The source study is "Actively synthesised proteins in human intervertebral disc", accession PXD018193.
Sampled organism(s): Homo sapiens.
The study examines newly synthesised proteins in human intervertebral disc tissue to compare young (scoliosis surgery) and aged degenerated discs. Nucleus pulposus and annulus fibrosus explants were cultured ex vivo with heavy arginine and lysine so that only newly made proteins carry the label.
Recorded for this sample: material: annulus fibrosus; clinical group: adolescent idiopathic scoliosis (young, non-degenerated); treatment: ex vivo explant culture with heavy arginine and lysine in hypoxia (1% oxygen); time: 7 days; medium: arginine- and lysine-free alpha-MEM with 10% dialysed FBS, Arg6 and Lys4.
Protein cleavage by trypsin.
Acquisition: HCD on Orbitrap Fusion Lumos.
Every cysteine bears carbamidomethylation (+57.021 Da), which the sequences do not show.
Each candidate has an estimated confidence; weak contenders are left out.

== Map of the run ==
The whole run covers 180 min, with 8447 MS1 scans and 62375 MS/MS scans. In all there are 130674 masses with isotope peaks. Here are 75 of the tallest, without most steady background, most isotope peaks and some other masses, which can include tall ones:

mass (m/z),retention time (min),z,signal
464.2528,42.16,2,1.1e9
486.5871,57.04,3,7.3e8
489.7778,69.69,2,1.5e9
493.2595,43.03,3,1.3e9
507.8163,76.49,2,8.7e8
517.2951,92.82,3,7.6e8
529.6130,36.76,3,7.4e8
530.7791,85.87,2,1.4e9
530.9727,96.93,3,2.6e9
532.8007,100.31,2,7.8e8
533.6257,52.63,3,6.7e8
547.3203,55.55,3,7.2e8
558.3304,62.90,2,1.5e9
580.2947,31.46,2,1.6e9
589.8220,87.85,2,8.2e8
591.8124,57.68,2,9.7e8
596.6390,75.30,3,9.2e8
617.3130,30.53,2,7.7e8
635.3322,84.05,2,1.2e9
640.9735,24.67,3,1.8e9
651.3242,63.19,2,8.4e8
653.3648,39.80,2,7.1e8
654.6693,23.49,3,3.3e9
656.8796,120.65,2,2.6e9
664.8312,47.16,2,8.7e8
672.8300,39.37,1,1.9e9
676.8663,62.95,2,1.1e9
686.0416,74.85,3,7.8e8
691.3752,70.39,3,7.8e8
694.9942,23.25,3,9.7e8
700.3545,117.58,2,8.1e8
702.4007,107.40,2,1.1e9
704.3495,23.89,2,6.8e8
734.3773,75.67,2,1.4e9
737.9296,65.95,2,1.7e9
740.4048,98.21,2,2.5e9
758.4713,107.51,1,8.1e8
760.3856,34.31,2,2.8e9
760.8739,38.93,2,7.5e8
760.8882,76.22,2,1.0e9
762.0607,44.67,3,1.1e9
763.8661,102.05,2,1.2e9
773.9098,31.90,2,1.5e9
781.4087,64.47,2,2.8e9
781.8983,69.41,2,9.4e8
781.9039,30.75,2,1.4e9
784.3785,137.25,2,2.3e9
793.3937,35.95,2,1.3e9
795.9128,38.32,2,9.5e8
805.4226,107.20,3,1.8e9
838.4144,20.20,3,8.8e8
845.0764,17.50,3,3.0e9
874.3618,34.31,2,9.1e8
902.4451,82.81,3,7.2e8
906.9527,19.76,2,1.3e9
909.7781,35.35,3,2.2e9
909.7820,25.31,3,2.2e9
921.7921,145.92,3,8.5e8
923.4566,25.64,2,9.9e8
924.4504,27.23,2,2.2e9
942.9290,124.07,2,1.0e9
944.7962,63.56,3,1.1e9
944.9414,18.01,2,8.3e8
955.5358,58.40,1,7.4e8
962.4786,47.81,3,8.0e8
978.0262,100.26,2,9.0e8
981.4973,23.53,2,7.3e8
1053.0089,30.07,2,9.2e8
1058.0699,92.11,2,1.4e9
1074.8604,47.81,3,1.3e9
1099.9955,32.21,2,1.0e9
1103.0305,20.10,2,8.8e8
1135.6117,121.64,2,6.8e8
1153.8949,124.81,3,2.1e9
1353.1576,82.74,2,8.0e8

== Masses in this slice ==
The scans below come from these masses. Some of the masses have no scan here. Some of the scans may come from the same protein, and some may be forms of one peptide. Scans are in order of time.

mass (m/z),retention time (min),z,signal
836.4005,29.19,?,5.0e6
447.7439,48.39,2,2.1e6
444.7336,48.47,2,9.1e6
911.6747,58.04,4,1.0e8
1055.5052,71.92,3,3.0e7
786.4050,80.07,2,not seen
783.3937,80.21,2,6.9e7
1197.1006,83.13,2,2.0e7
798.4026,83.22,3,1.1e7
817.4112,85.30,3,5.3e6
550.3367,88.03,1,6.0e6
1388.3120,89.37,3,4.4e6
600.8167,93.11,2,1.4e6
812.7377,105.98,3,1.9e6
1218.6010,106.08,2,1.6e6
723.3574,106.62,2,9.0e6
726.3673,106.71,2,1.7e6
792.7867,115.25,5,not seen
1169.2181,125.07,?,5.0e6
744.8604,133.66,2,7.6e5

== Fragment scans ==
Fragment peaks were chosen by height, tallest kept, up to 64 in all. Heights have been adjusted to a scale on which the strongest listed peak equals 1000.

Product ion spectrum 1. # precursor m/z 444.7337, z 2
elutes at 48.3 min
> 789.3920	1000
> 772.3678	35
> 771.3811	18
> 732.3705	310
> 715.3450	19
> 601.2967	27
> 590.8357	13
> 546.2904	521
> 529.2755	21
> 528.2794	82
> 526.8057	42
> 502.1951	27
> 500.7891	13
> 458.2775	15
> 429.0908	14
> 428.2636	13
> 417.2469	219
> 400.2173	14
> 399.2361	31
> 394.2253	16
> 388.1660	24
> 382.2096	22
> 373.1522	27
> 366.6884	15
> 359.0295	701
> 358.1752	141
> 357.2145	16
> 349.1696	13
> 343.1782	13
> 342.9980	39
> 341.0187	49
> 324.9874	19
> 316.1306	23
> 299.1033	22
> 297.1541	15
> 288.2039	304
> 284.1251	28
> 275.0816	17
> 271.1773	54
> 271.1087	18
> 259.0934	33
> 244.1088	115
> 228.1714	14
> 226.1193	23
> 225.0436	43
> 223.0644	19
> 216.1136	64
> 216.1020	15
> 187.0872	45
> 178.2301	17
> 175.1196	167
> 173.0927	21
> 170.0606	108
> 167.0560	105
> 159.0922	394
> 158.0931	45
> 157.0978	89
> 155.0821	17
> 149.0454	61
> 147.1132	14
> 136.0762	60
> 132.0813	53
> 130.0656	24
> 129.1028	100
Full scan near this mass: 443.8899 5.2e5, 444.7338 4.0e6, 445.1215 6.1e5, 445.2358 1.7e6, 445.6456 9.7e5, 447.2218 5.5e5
Top candidate: VGWEELR
Assignment confidence: 99%
Close rivals: none
From: Reticulocalbin-3 (RCN3, Q96D15)
Peak labels:
129.1028 a2
157.0978 b2
158.0931 y1-NH3
159.0922 imm W
175.1196 y1
216.1136 internal GW-CO
244.1088 internal GW
259.0934 internal EE
271.1773 y2-NH3
288.2039 y2
316.1306 internal WE
343.1782 b3
358.1752 y5-NH3^2+
366.6884 y5^2+
373.1522 internal GWE
399.2361 y3-H2O
400.2173 y3-NH3
417.2469 y3
502.1951 internal GWEE
528.2794 y4-H2O
546.2904 y4
715.3450 y5-NH3
732.3705 y5
771.3811 y6-H2O
772.3678 y6-NH3
789.3920 y6

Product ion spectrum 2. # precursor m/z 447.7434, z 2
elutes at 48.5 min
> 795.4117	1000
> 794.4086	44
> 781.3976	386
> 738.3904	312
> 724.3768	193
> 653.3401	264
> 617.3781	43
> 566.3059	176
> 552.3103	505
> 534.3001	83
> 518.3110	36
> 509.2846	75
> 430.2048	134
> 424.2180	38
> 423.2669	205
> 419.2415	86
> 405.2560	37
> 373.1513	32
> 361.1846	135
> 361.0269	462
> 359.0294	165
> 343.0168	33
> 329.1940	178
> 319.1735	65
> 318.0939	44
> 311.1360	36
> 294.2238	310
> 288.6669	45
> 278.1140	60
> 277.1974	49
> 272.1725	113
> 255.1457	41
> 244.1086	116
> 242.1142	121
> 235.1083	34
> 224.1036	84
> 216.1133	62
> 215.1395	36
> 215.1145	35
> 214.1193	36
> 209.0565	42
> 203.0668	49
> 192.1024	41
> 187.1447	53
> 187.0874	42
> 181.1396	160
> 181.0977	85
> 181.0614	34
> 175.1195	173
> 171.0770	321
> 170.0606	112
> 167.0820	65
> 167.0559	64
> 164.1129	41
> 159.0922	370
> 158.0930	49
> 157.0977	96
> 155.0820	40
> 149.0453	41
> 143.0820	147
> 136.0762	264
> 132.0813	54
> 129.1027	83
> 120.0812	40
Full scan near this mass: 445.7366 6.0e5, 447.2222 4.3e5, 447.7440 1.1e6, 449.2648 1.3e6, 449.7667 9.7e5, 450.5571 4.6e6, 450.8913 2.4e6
Compared with scan 1, this peptide measures about 6.02 Da heavier. Shared peaks include scan 1's b2. Moved by the same mass: scan 1's y1 to 181.1396, y2 to 294.2238, y3 to 423.2669, y4 to 552.3103, y5 to 738.3904.
Top candidate: VGWEELR[+6.0201]
Assignment confidence: 99%
Close rivals: none
From: Reticulocalbin-3 (RCN3, Q96D15)
Peak labels:
129.1027 a2
157.0977 b2
159.0922 imm W
164.1129 y1-NH3
181.1396 y1
216.1133 internal GW-CO
244.1086 internal GW
277.1974 y2-NH3
294.2238 y2
361.1846 y5-NH3^2+
373.1513 internal GWE
405.2560 y3-H2O
423.2669 y3
534.3001 y4-H2O
552.3103 y4
738.3904 y5
795.4117 y6

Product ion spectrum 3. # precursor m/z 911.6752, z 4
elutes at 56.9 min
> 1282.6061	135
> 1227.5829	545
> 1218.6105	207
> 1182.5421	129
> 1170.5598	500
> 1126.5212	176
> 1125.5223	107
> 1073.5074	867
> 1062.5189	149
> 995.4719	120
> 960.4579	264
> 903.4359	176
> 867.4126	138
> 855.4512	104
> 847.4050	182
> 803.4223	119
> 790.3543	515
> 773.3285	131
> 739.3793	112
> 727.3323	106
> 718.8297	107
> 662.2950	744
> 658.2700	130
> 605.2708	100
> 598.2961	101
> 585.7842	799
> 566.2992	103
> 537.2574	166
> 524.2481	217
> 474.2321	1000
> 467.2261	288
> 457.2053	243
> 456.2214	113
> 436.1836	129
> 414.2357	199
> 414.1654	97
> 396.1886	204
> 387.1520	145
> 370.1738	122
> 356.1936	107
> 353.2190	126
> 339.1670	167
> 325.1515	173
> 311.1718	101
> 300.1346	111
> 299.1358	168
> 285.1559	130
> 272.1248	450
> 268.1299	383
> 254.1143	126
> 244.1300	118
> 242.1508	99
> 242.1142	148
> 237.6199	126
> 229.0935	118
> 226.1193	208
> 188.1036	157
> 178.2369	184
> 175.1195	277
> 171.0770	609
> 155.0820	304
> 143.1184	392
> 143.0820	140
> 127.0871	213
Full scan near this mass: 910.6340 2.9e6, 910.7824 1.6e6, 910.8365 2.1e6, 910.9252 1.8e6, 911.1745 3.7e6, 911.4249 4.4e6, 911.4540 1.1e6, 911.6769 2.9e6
Top candidate: unidentified

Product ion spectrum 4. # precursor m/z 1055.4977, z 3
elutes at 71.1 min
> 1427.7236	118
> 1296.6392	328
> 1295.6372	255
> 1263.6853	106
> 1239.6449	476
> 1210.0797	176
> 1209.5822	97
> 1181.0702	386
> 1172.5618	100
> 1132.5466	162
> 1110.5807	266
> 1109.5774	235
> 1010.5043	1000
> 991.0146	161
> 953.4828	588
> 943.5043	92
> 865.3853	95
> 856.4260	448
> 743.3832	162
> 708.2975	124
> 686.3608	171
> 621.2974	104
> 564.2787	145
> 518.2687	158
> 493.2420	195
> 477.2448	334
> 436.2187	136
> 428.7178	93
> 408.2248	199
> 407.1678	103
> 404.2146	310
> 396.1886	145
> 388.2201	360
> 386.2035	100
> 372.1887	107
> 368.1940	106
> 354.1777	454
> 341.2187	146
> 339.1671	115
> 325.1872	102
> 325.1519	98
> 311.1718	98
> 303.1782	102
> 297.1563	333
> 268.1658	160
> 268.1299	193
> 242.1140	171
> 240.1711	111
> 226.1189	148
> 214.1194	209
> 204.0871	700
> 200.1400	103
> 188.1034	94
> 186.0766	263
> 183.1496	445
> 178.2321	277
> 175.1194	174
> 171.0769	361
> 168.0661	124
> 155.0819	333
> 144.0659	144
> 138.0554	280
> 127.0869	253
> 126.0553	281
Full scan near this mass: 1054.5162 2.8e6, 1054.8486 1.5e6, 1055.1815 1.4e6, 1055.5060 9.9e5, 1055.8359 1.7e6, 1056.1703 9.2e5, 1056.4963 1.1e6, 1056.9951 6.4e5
Top candidate: no reliable match

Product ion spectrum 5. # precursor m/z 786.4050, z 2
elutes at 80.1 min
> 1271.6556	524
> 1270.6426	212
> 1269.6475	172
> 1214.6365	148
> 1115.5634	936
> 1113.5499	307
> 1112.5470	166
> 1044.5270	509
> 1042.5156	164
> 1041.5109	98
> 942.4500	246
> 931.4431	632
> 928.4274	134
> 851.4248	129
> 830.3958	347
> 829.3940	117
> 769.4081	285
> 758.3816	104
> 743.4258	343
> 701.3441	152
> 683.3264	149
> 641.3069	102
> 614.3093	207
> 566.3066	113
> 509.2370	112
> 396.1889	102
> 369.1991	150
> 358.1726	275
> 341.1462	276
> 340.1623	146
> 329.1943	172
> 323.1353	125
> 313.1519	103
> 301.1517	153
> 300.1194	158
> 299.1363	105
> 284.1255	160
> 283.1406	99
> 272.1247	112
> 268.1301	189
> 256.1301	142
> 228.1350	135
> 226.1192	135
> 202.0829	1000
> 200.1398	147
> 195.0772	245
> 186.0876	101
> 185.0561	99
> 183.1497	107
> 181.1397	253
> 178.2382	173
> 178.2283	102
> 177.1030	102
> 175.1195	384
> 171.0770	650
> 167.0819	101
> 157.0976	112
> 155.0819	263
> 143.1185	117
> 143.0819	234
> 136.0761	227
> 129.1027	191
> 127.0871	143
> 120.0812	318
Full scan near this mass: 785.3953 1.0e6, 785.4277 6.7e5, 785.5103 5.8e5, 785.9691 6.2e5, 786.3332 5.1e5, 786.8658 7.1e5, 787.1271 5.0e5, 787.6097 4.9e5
Top candidate: SNVGVALTFNCVER[+6.0201]
Assignment confidence: 99%
Close rivals: none
From: Cartilage intermediate layer protein 1 (CILP, O75339)
Peak labels:
120.0812 imm F
129.1027 internal VG-CO
157.0976 internal VG
181.1397 y1
185.0561 b2-NH3
202.0829 b2
228.1350 internal GVA
283.1406 b3-H2O
284.1255 b3-NH3
301.1517 b3
340.1623 b4-H2O
341.1462 b4-NH3
358.1726 b4
683.3264 y5
830.3958 y6
931.4431 y7
1044.5270 y8
1115.5634 y9
1214.6365 y10
1271.6556 y11

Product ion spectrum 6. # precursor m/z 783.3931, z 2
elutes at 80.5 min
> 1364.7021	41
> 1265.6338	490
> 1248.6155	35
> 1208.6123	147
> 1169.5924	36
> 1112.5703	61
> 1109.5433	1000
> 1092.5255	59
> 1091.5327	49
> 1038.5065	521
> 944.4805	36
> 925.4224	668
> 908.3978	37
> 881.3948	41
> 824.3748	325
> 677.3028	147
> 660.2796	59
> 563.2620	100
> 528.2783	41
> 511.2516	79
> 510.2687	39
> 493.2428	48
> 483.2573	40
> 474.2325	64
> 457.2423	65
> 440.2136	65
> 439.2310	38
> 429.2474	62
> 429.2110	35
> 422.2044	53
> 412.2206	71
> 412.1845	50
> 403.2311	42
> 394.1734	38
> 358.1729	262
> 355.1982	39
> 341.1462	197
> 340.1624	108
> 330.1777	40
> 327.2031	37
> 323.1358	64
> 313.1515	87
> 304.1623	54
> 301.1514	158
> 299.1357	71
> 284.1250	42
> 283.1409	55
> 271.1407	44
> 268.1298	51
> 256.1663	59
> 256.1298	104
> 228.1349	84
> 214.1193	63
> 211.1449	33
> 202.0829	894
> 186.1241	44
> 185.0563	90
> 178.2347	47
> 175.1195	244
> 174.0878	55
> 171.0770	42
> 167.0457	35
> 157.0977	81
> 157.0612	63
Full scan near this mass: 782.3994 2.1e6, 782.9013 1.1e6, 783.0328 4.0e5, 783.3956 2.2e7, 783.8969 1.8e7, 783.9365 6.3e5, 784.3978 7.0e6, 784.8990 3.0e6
Relative to scan 5, the neutral mass is about 6.02 Da lighter. Recurring here: that scan's b2, b3 and b4. Moved by the same mass: scan 5's y1 to 175.1195, y5 to 677.3028, y6 to 824.3748, y7 to 925.4224, y8 to 1038.5065.
Top candidate: SNVGVALTFNCVER
Assignment confidence: 99%
Close rivals: none
From: Cartilage intermediate layer protein 1 (CILP, O75339)
Peak labels:
157.0977 internal VG
174.0878 a2
175.1195 y1
185.0563 b2-NH3
186.1241 internal NV-CO
202.0829 b2
214.1193 internal NV
228.1349 internal GVA
256.1663 internal VGV
271.1407 internal NVG
283.1409 b3-H2O
284.1250 b3-NH3
301.1514 b3
304.1623 y2
327.2031 internal VGVA
330.1777 a4
340.1624 b4-H2O
341.1462 b4-NH3
358.1729 b4
403.2311 y3
429.2474 a5
439.2310 b5-H2O
440.2136 b5-NH3
457.2423 b5
510.2687 b6-H2O
511.2516 b6-NH3
528.2783 b6
563.2620 y4
660.2796 y5-NH3
677.3028 y5
824.3748 y6
908.3978 y7-NH3
925.4224 y7
1038.5065 y8
1091.5327 y9-H2O
1092.5255 y9-NH3
1109.5433 y9
1208.6123 y10
1248.6155 y11-NH3
1265.6338 y11
1364.7021 y12

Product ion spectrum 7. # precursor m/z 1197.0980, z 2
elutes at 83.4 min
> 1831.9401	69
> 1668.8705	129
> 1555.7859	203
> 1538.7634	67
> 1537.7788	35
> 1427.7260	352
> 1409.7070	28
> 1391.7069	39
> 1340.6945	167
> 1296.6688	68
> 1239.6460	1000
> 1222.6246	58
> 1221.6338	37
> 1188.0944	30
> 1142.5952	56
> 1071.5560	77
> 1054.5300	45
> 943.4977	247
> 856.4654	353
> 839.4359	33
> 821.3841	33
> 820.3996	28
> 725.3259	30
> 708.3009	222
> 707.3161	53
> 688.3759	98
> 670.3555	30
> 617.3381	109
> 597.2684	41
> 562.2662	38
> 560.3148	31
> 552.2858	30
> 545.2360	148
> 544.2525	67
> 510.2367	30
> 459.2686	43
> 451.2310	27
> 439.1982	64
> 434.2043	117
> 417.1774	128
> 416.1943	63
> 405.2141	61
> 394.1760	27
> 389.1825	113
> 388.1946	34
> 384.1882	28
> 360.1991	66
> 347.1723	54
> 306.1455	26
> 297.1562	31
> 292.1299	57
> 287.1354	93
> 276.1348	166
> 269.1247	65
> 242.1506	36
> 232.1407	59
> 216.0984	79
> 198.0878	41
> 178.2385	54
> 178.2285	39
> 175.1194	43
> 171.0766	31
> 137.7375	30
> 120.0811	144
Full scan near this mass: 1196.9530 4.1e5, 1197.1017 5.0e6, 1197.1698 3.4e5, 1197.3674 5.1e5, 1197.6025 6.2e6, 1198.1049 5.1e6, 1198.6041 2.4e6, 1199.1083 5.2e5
Top candidate: QSAFQYLQSTPAQSPAAGTVQGR
Assignment confidence: 99%
Close rivals: none
From: Cartilage intermediate layer protein 1 (CILP, O75339)
Peak labels:
120.0811 imm F
175.1194 y1
198.0878 b2-H2O
216.0984 b2
232.1407 y2
242.1506 internal LQ
269.1247 b3-H2O
276.1348 internal FQ
287.1354 b3
292.1299 internal QY
297.1562 internal PAQ
306.1455 internal SAF
347.1723 internal AFQ
360.1991 y3
384.1882 internal PAQS
405.2141 internal QYL
416.1943 b4-H2O
417.1774 b4-NH3
434.2043 b4
439.1982 internal FQY
459.2686 y4
510.2367 internal AFQY
544.2525 b5-H2O
545.2360 b5-NH3
552.2858 internal FQYL
560.3148 y5
562.2662 b5
617.3381 y6
688.3759 y7
707.3161 b6-H2O
708.3009 b6-NH3
725.3259 b6
820.3996 b7-H2O
821.3841 b7-NH3
839.4359 y9-NH3
856.4654 y9
943.4977 y10
1054.5300 y11-NH3
1071.5560 y11
1142.5952 y12
1188.0944 precursor-H2O^2+
1221.6338 y13-H2O
1222.6246 y13-NH3
1239.6460 y13
1340.6945 y14
1409.7070 y15-H2O
1427.7260 y15
1537.7788 y16-H2O
1538.7634 y16-NH3
1555.7859 y16
1668.8705 y17
1831.9401 y18

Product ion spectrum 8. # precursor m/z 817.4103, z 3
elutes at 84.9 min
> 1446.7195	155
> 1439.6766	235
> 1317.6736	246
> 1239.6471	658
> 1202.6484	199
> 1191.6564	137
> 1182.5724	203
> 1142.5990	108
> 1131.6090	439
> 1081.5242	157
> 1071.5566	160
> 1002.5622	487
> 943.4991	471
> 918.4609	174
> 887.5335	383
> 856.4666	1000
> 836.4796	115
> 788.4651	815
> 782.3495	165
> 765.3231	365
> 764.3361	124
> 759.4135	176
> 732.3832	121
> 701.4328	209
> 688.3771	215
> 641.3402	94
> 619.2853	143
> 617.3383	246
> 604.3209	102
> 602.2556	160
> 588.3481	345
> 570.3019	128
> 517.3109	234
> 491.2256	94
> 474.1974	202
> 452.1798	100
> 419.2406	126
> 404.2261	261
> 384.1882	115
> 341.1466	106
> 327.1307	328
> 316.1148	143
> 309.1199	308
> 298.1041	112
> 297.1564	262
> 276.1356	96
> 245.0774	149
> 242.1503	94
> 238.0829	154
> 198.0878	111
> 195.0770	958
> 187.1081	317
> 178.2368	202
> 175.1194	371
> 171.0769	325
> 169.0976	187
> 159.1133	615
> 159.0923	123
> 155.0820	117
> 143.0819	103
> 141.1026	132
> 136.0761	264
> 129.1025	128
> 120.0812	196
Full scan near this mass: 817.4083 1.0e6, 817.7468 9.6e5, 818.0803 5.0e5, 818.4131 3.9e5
Top candidate: no confident match

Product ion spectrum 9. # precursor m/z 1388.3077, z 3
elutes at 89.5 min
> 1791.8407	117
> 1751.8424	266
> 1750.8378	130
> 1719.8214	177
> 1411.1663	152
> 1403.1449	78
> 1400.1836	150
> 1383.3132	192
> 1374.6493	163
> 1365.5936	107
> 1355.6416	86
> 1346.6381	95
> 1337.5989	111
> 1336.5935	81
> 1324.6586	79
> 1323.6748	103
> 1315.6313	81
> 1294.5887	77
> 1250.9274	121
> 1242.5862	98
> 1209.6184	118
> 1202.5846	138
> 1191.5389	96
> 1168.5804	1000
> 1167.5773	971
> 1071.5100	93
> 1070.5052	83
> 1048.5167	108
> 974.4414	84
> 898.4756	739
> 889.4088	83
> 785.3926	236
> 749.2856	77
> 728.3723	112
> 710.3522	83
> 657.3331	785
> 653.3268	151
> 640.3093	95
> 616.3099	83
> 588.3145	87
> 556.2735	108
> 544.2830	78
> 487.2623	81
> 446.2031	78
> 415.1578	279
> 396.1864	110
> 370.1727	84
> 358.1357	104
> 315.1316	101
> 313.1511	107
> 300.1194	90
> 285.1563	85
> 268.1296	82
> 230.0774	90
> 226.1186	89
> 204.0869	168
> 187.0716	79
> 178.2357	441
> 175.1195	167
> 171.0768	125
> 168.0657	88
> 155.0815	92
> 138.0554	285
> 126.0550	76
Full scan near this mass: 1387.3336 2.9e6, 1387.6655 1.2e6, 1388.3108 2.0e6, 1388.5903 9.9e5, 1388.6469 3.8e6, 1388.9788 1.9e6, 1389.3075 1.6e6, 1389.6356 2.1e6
Top candidate: unidentified

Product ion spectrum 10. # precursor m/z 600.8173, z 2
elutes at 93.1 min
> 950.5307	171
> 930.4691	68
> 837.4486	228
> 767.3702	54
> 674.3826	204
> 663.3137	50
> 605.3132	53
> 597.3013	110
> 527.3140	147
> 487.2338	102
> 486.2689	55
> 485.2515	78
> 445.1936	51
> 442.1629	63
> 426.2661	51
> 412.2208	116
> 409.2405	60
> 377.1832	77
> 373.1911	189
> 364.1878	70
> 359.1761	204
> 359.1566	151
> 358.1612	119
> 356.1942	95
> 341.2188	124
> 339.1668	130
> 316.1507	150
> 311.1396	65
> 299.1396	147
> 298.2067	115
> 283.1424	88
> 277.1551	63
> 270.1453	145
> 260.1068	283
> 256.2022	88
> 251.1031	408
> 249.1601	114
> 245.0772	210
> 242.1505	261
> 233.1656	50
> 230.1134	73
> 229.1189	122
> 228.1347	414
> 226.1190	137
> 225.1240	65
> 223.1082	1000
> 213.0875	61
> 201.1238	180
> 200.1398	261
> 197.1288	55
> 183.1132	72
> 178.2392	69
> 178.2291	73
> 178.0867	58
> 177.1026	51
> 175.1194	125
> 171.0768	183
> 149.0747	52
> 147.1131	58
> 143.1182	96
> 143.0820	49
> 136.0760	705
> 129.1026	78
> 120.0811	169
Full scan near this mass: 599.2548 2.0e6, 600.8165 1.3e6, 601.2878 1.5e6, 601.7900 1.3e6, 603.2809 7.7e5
Top candidate: SYLYFTQFK[+4.0251]
Assignment confidence: 99%
Close rivals: none
From: Myeloid-derived growth factor (MYDGF, Q969H8)
Peak labels:
120.0811 imm F
136.0760 imm Y
223.1082 a2
251.1031 b2
298.2067 y2
364.1878 b3
377.1832 internal FTQ
409.2405 y3-NH3
426.2661 y3
527.3140 y4
674.3826 y5
837.4486 y6
950.5307 y7

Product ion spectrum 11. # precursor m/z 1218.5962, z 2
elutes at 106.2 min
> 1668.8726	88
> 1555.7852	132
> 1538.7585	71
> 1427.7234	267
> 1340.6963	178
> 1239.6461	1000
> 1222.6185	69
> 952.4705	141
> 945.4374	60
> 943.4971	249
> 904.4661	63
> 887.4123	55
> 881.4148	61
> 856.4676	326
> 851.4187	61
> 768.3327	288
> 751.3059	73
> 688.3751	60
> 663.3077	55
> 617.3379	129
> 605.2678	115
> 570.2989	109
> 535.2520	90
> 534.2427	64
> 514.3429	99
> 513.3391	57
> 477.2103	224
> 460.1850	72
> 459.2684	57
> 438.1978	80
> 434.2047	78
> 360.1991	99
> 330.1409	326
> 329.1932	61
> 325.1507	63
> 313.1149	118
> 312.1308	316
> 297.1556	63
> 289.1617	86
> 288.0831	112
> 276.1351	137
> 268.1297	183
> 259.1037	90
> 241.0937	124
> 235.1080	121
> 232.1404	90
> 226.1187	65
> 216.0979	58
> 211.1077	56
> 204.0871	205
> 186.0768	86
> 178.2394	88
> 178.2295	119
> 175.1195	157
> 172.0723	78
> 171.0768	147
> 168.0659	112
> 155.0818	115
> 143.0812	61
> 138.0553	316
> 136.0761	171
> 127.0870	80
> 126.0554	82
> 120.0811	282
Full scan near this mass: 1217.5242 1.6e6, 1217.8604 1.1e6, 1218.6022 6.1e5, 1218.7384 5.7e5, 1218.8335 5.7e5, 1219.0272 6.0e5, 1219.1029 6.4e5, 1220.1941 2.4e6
Against scan 7, the neutral mass is about 43.00 Da heavier. Recurring here: that scan's y7, y9, y10, y13, y14, y15, y16 and y17. Shifted by that mass: that scan's b3 to 330.1409, b4 to 477.2103, b5 to 605.2678, b6 to 768.3327.
Top candidate: [+43.0058]-QSAFQYLQSTPAQSPAAGTVQGR
Assignment confidence: 90%
Close rivals: none
From: Cartilage intermediate layer protein 1 (CILP, O75339)
Peak labels:
120.0811 imm F
136.0761 imm Y
143.0812 internal AA
172.0723 b1
175.1195 y1
216.0979 internal QS
232.1404 y2
241.0937 b2-H2O
259.1037 b2
276.1351 internal FQ
297.1556 internal PAQ
312.1308 b3-H2O
313.1149 b3-NH3
330.1409 b3
360.1991 y3
434.2047 internal SAFQ
459.2684 y4
460.1850 b4-NH3
477.2103 b4
605.2678 b5
617.3379 y6
688.3751 y7
751.3059 b6-NH3
768.3327 b6
856.4676 y9
881.4148 b7
943.4971 y10
1222.6185 y13-NH3
1239.6461 y13
1340.6963 y14
1427.7234 y15
1538.7585 y16-NH3
1555.7852 y16
1668.8726 y17

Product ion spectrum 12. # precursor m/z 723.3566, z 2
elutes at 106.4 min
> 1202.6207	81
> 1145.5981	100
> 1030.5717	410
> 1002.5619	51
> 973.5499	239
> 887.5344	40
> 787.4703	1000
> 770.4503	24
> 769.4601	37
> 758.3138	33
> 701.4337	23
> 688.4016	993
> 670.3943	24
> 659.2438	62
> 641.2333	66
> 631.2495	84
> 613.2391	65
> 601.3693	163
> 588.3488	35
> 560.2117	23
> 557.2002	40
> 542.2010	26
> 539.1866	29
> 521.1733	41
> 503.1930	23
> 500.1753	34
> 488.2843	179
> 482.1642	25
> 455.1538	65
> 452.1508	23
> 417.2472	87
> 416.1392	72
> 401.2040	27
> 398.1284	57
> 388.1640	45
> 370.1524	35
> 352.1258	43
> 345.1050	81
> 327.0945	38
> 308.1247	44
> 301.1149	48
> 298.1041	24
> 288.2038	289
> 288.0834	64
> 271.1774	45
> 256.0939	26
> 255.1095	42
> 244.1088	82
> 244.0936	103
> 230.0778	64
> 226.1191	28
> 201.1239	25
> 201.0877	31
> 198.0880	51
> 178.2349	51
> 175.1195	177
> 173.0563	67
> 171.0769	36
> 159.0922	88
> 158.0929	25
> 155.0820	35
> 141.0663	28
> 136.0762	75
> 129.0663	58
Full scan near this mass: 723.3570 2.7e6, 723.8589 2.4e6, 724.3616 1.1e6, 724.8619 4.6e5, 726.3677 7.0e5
Top candidate: AGDGDGWVSLAELR
Assignment confidence: 99%
Close rivals: none
From: Reticulocalbin-3 (RCN3, Q96D15)
Peak labels:
129.0663 b2
158.0929 y1-NH3
159.0922 imm W
173.0563 internal GD
175.1195 y1
201.0877 internal AE
201.1239 internal SL
230.0778 internal GDG
244.0936 b3
244.1088 internal GW
271.1774 y2-NH3
288.0834 internal DGD
288.2038 y2
301.1149 b4
345.1050 internal GDGD
398.1284 b5-H2O
401.2040 internal SLAE
416.1392 b5
417.2472 y3
455.1538 b6-H2O
488.2843 y4
601.3693 y5
631.2495 a7
641.2333 b7-H2O
659.2438 b7
670.3943 y6-H2O
688.4016 y6
758.3138 b8
769.4601 y7-H2O
770.4503 y7-NH3
787.4703 y7
973.5499 y8
1030.5717 y9
1145.5981 y10
1202.6207 y11

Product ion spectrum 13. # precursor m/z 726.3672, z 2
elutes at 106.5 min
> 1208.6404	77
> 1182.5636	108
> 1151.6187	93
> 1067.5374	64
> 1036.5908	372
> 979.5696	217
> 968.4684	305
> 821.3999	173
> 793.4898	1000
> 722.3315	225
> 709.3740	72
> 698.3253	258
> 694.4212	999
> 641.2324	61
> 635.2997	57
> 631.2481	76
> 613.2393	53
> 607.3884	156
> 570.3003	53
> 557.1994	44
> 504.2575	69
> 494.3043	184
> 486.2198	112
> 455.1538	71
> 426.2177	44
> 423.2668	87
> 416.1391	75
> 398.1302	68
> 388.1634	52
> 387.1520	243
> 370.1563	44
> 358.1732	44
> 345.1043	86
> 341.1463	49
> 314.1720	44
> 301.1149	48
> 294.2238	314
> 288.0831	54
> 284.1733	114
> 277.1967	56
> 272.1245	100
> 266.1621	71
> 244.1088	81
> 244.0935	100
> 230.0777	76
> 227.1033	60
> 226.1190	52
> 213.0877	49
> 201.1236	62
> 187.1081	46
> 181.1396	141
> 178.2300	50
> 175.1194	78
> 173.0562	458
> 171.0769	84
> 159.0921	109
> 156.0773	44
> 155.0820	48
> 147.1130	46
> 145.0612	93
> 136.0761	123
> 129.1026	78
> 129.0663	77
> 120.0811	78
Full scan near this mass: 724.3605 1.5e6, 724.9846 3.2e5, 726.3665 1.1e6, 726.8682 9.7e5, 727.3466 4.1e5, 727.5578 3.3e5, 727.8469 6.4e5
Against scan 12, this peptide measures about 6.02 Da heavier. Recurring here: scan 12's b2, b3, b4 and b5. Moved by the same mass: scan 12's y1 to 181.1396, y2 to 294.2238, y3 to 423.2668, y4 to 494.3043, y5 to 607.3884.
Top candidate: AGDGDGWVSLAELR[+6.0201]
Assignment confidence: 99%
Close rivals: none
From: Reticulocalbin-3 (RCN3, Q96D15)
Peak labels:
129.0663 b2
145.0612 internal GD-CO
159.0921 imm W
173.0562 internal GD
181.1396 y1
187.1081 internal VS
201.1236 internal SL
230.0777 internal GDG
244.0935 b3
244.1088 internal GW
277.1967 y2-NH3
288.0831 internal DGD
294.2238 y2
301.1149 b4
314.1720 internal LAE
345.1043 internal GDGD
398.1302 b5-H2O
416.1391 b5
423.2668 y3
455.1538 b6-H2O
494.3043 y4
607.3884 y5
641.2324 b7-H2O
694.4212 y6
793.4898 y7
979.5696 y8
1036.5908 y9
1151.6187 y10
1208.6404 y11

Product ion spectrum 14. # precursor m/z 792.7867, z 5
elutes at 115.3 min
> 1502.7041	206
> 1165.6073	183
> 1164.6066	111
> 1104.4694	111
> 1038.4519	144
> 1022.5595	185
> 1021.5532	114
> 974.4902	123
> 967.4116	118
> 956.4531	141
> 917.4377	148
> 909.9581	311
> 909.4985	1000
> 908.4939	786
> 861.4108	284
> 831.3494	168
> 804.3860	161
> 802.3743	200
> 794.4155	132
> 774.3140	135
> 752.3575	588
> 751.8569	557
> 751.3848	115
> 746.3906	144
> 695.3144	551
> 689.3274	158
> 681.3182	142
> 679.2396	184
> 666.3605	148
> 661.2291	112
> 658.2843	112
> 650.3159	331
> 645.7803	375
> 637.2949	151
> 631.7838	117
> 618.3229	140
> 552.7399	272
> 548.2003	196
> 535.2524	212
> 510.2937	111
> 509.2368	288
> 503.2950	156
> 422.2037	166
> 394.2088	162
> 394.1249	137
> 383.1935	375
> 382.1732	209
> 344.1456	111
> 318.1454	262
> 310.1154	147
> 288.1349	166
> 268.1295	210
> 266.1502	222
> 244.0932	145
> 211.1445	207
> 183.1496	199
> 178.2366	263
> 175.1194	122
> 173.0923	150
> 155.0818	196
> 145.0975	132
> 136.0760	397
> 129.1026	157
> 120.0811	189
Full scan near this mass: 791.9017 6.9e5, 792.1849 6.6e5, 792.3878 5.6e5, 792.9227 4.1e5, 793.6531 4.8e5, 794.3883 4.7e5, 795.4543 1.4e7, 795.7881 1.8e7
Top candidate: DGHLDGSEVGHWVLPPAQDQPLVEANHLLHESDTDK[+4.0251]
Assignment confidence: 60%
Close rivals: none
From: Reticulocalbin-3 (RCN3, Q96D15), if the peptide is right
Peak labels:
310.1154 b3
552.7399 b11^2+
645.7803 b12^2+
695.3144 b13^2+
751.8569 b14^2+
752.3575 b14^2+ 13C
967.4116 b10
1104.4694 b11
1502.7041 b14

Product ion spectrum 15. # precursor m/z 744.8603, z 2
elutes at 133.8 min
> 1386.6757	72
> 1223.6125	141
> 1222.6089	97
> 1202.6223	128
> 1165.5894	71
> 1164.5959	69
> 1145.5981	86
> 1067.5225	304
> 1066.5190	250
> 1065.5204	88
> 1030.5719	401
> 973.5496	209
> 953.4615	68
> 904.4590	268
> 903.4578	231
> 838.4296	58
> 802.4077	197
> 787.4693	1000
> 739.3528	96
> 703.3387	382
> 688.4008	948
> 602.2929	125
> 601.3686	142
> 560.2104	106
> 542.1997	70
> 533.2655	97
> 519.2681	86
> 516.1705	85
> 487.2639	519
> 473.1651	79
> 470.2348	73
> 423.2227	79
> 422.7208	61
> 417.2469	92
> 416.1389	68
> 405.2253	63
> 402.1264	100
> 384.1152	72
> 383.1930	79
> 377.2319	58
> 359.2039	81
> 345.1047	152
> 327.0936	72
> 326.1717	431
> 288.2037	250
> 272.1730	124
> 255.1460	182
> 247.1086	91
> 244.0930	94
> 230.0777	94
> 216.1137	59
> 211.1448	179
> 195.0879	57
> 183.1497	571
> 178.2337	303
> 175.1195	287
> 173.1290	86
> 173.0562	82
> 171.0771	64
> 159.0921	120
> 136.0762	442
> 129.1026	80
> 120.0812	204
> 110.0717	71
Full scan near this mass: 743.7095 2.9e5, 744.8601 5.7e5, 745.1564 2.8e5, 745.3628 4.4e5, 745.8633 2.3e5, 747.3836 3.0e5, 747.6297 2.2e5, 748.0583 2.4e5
Compared with scan 12, this peptide measures about 43.01 Da heavier. The peaks in common include scan 12's y3, y5, y6, y7, y8, y9, y10 and y11.
Top candidate: [+43.0058]-AGDGDGWVSLAELR
Assignment confidence: 75%
Close rivals: none
From: Reticulocalbin-3 (RCN3, Q96D15), if the peptide is right
Peak labels:
159.0921 imm W
175.1195 y1
230.0777 internal GDG
288.2037 y2
345.1047 internal GDGD
417.2469 y3
516.1705 b6
601.3686 y5
688.4008 y6
787.4693 y7
973.5496 y8
1030.5719 y9
1145.5981 y10
1202.6223 y11

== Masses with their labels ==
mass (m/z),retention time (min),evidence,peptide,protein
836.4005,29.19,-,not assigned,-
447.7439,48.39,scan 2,VGWEELR[+6.0201],RCN3
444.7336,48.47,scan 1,VGWEELR,RCN3
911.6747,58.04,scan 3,not assigned,-
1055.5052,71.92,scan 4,not assigned,-
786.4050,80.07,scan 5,SNVGVALTFNCVER[+6.0201],CILP
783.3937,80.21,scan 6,SNVGVALTFNCVER,CILP
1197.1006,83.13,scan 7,QSAFQYLQSTPAQSPAAGTVQGR,CILP
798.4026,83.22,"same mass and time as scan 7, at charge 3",QSAFQYLQSTPAQSPAAGTVQGR,CILP
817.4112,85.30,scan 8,not assigned,-
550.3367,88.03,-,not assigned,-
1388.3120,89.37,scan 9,not assigned,-
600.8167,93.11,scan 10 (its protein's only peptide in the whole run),SYLYFTQFK[+4.0251],MYDGF (rests on one peptide)
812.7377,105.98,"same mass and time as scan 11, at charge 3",[+43.0058]-QSAFQYLQSTPAQSPAAGTVQGR,CILP
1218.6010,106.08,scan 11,[+43.0058]-QSAFQYLQSTPAQSPAAGTVQGR,CILP
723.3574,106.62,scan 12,AGDGDGWVSLAELR,RCN3
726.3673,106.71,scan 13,AGDGDGWVSLAELR[+6.0201],RCN3
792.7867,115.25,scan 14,DGHLDGSEVGHWVLPPAQDQPLVEANHLLHESDTDK[+4.0251] (uncertain),"RCN3, if the peptide is right"
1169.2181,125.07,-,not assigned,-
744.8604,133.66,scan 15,[+43.0058]-AGDGDGWVSLAELR (uncertain),"RCN3, if the peptide is right"

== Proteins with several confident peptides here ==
- Scans 1, 2, 12 and 13: 2 peptides of Reticulocalbin-3 (RCN3, Q96D15). These scans cover residues 90-103 and 133-139 of its 328 residues. Scans 14 and 15 may belong here too.
- Scans 5, 6, 7 and 11: 2 peptides of Cartilage intermediate layer protein 1 (CILP, O75339). These scans cover residues 1109-1122 and 1127-1149 of its 1184 residues.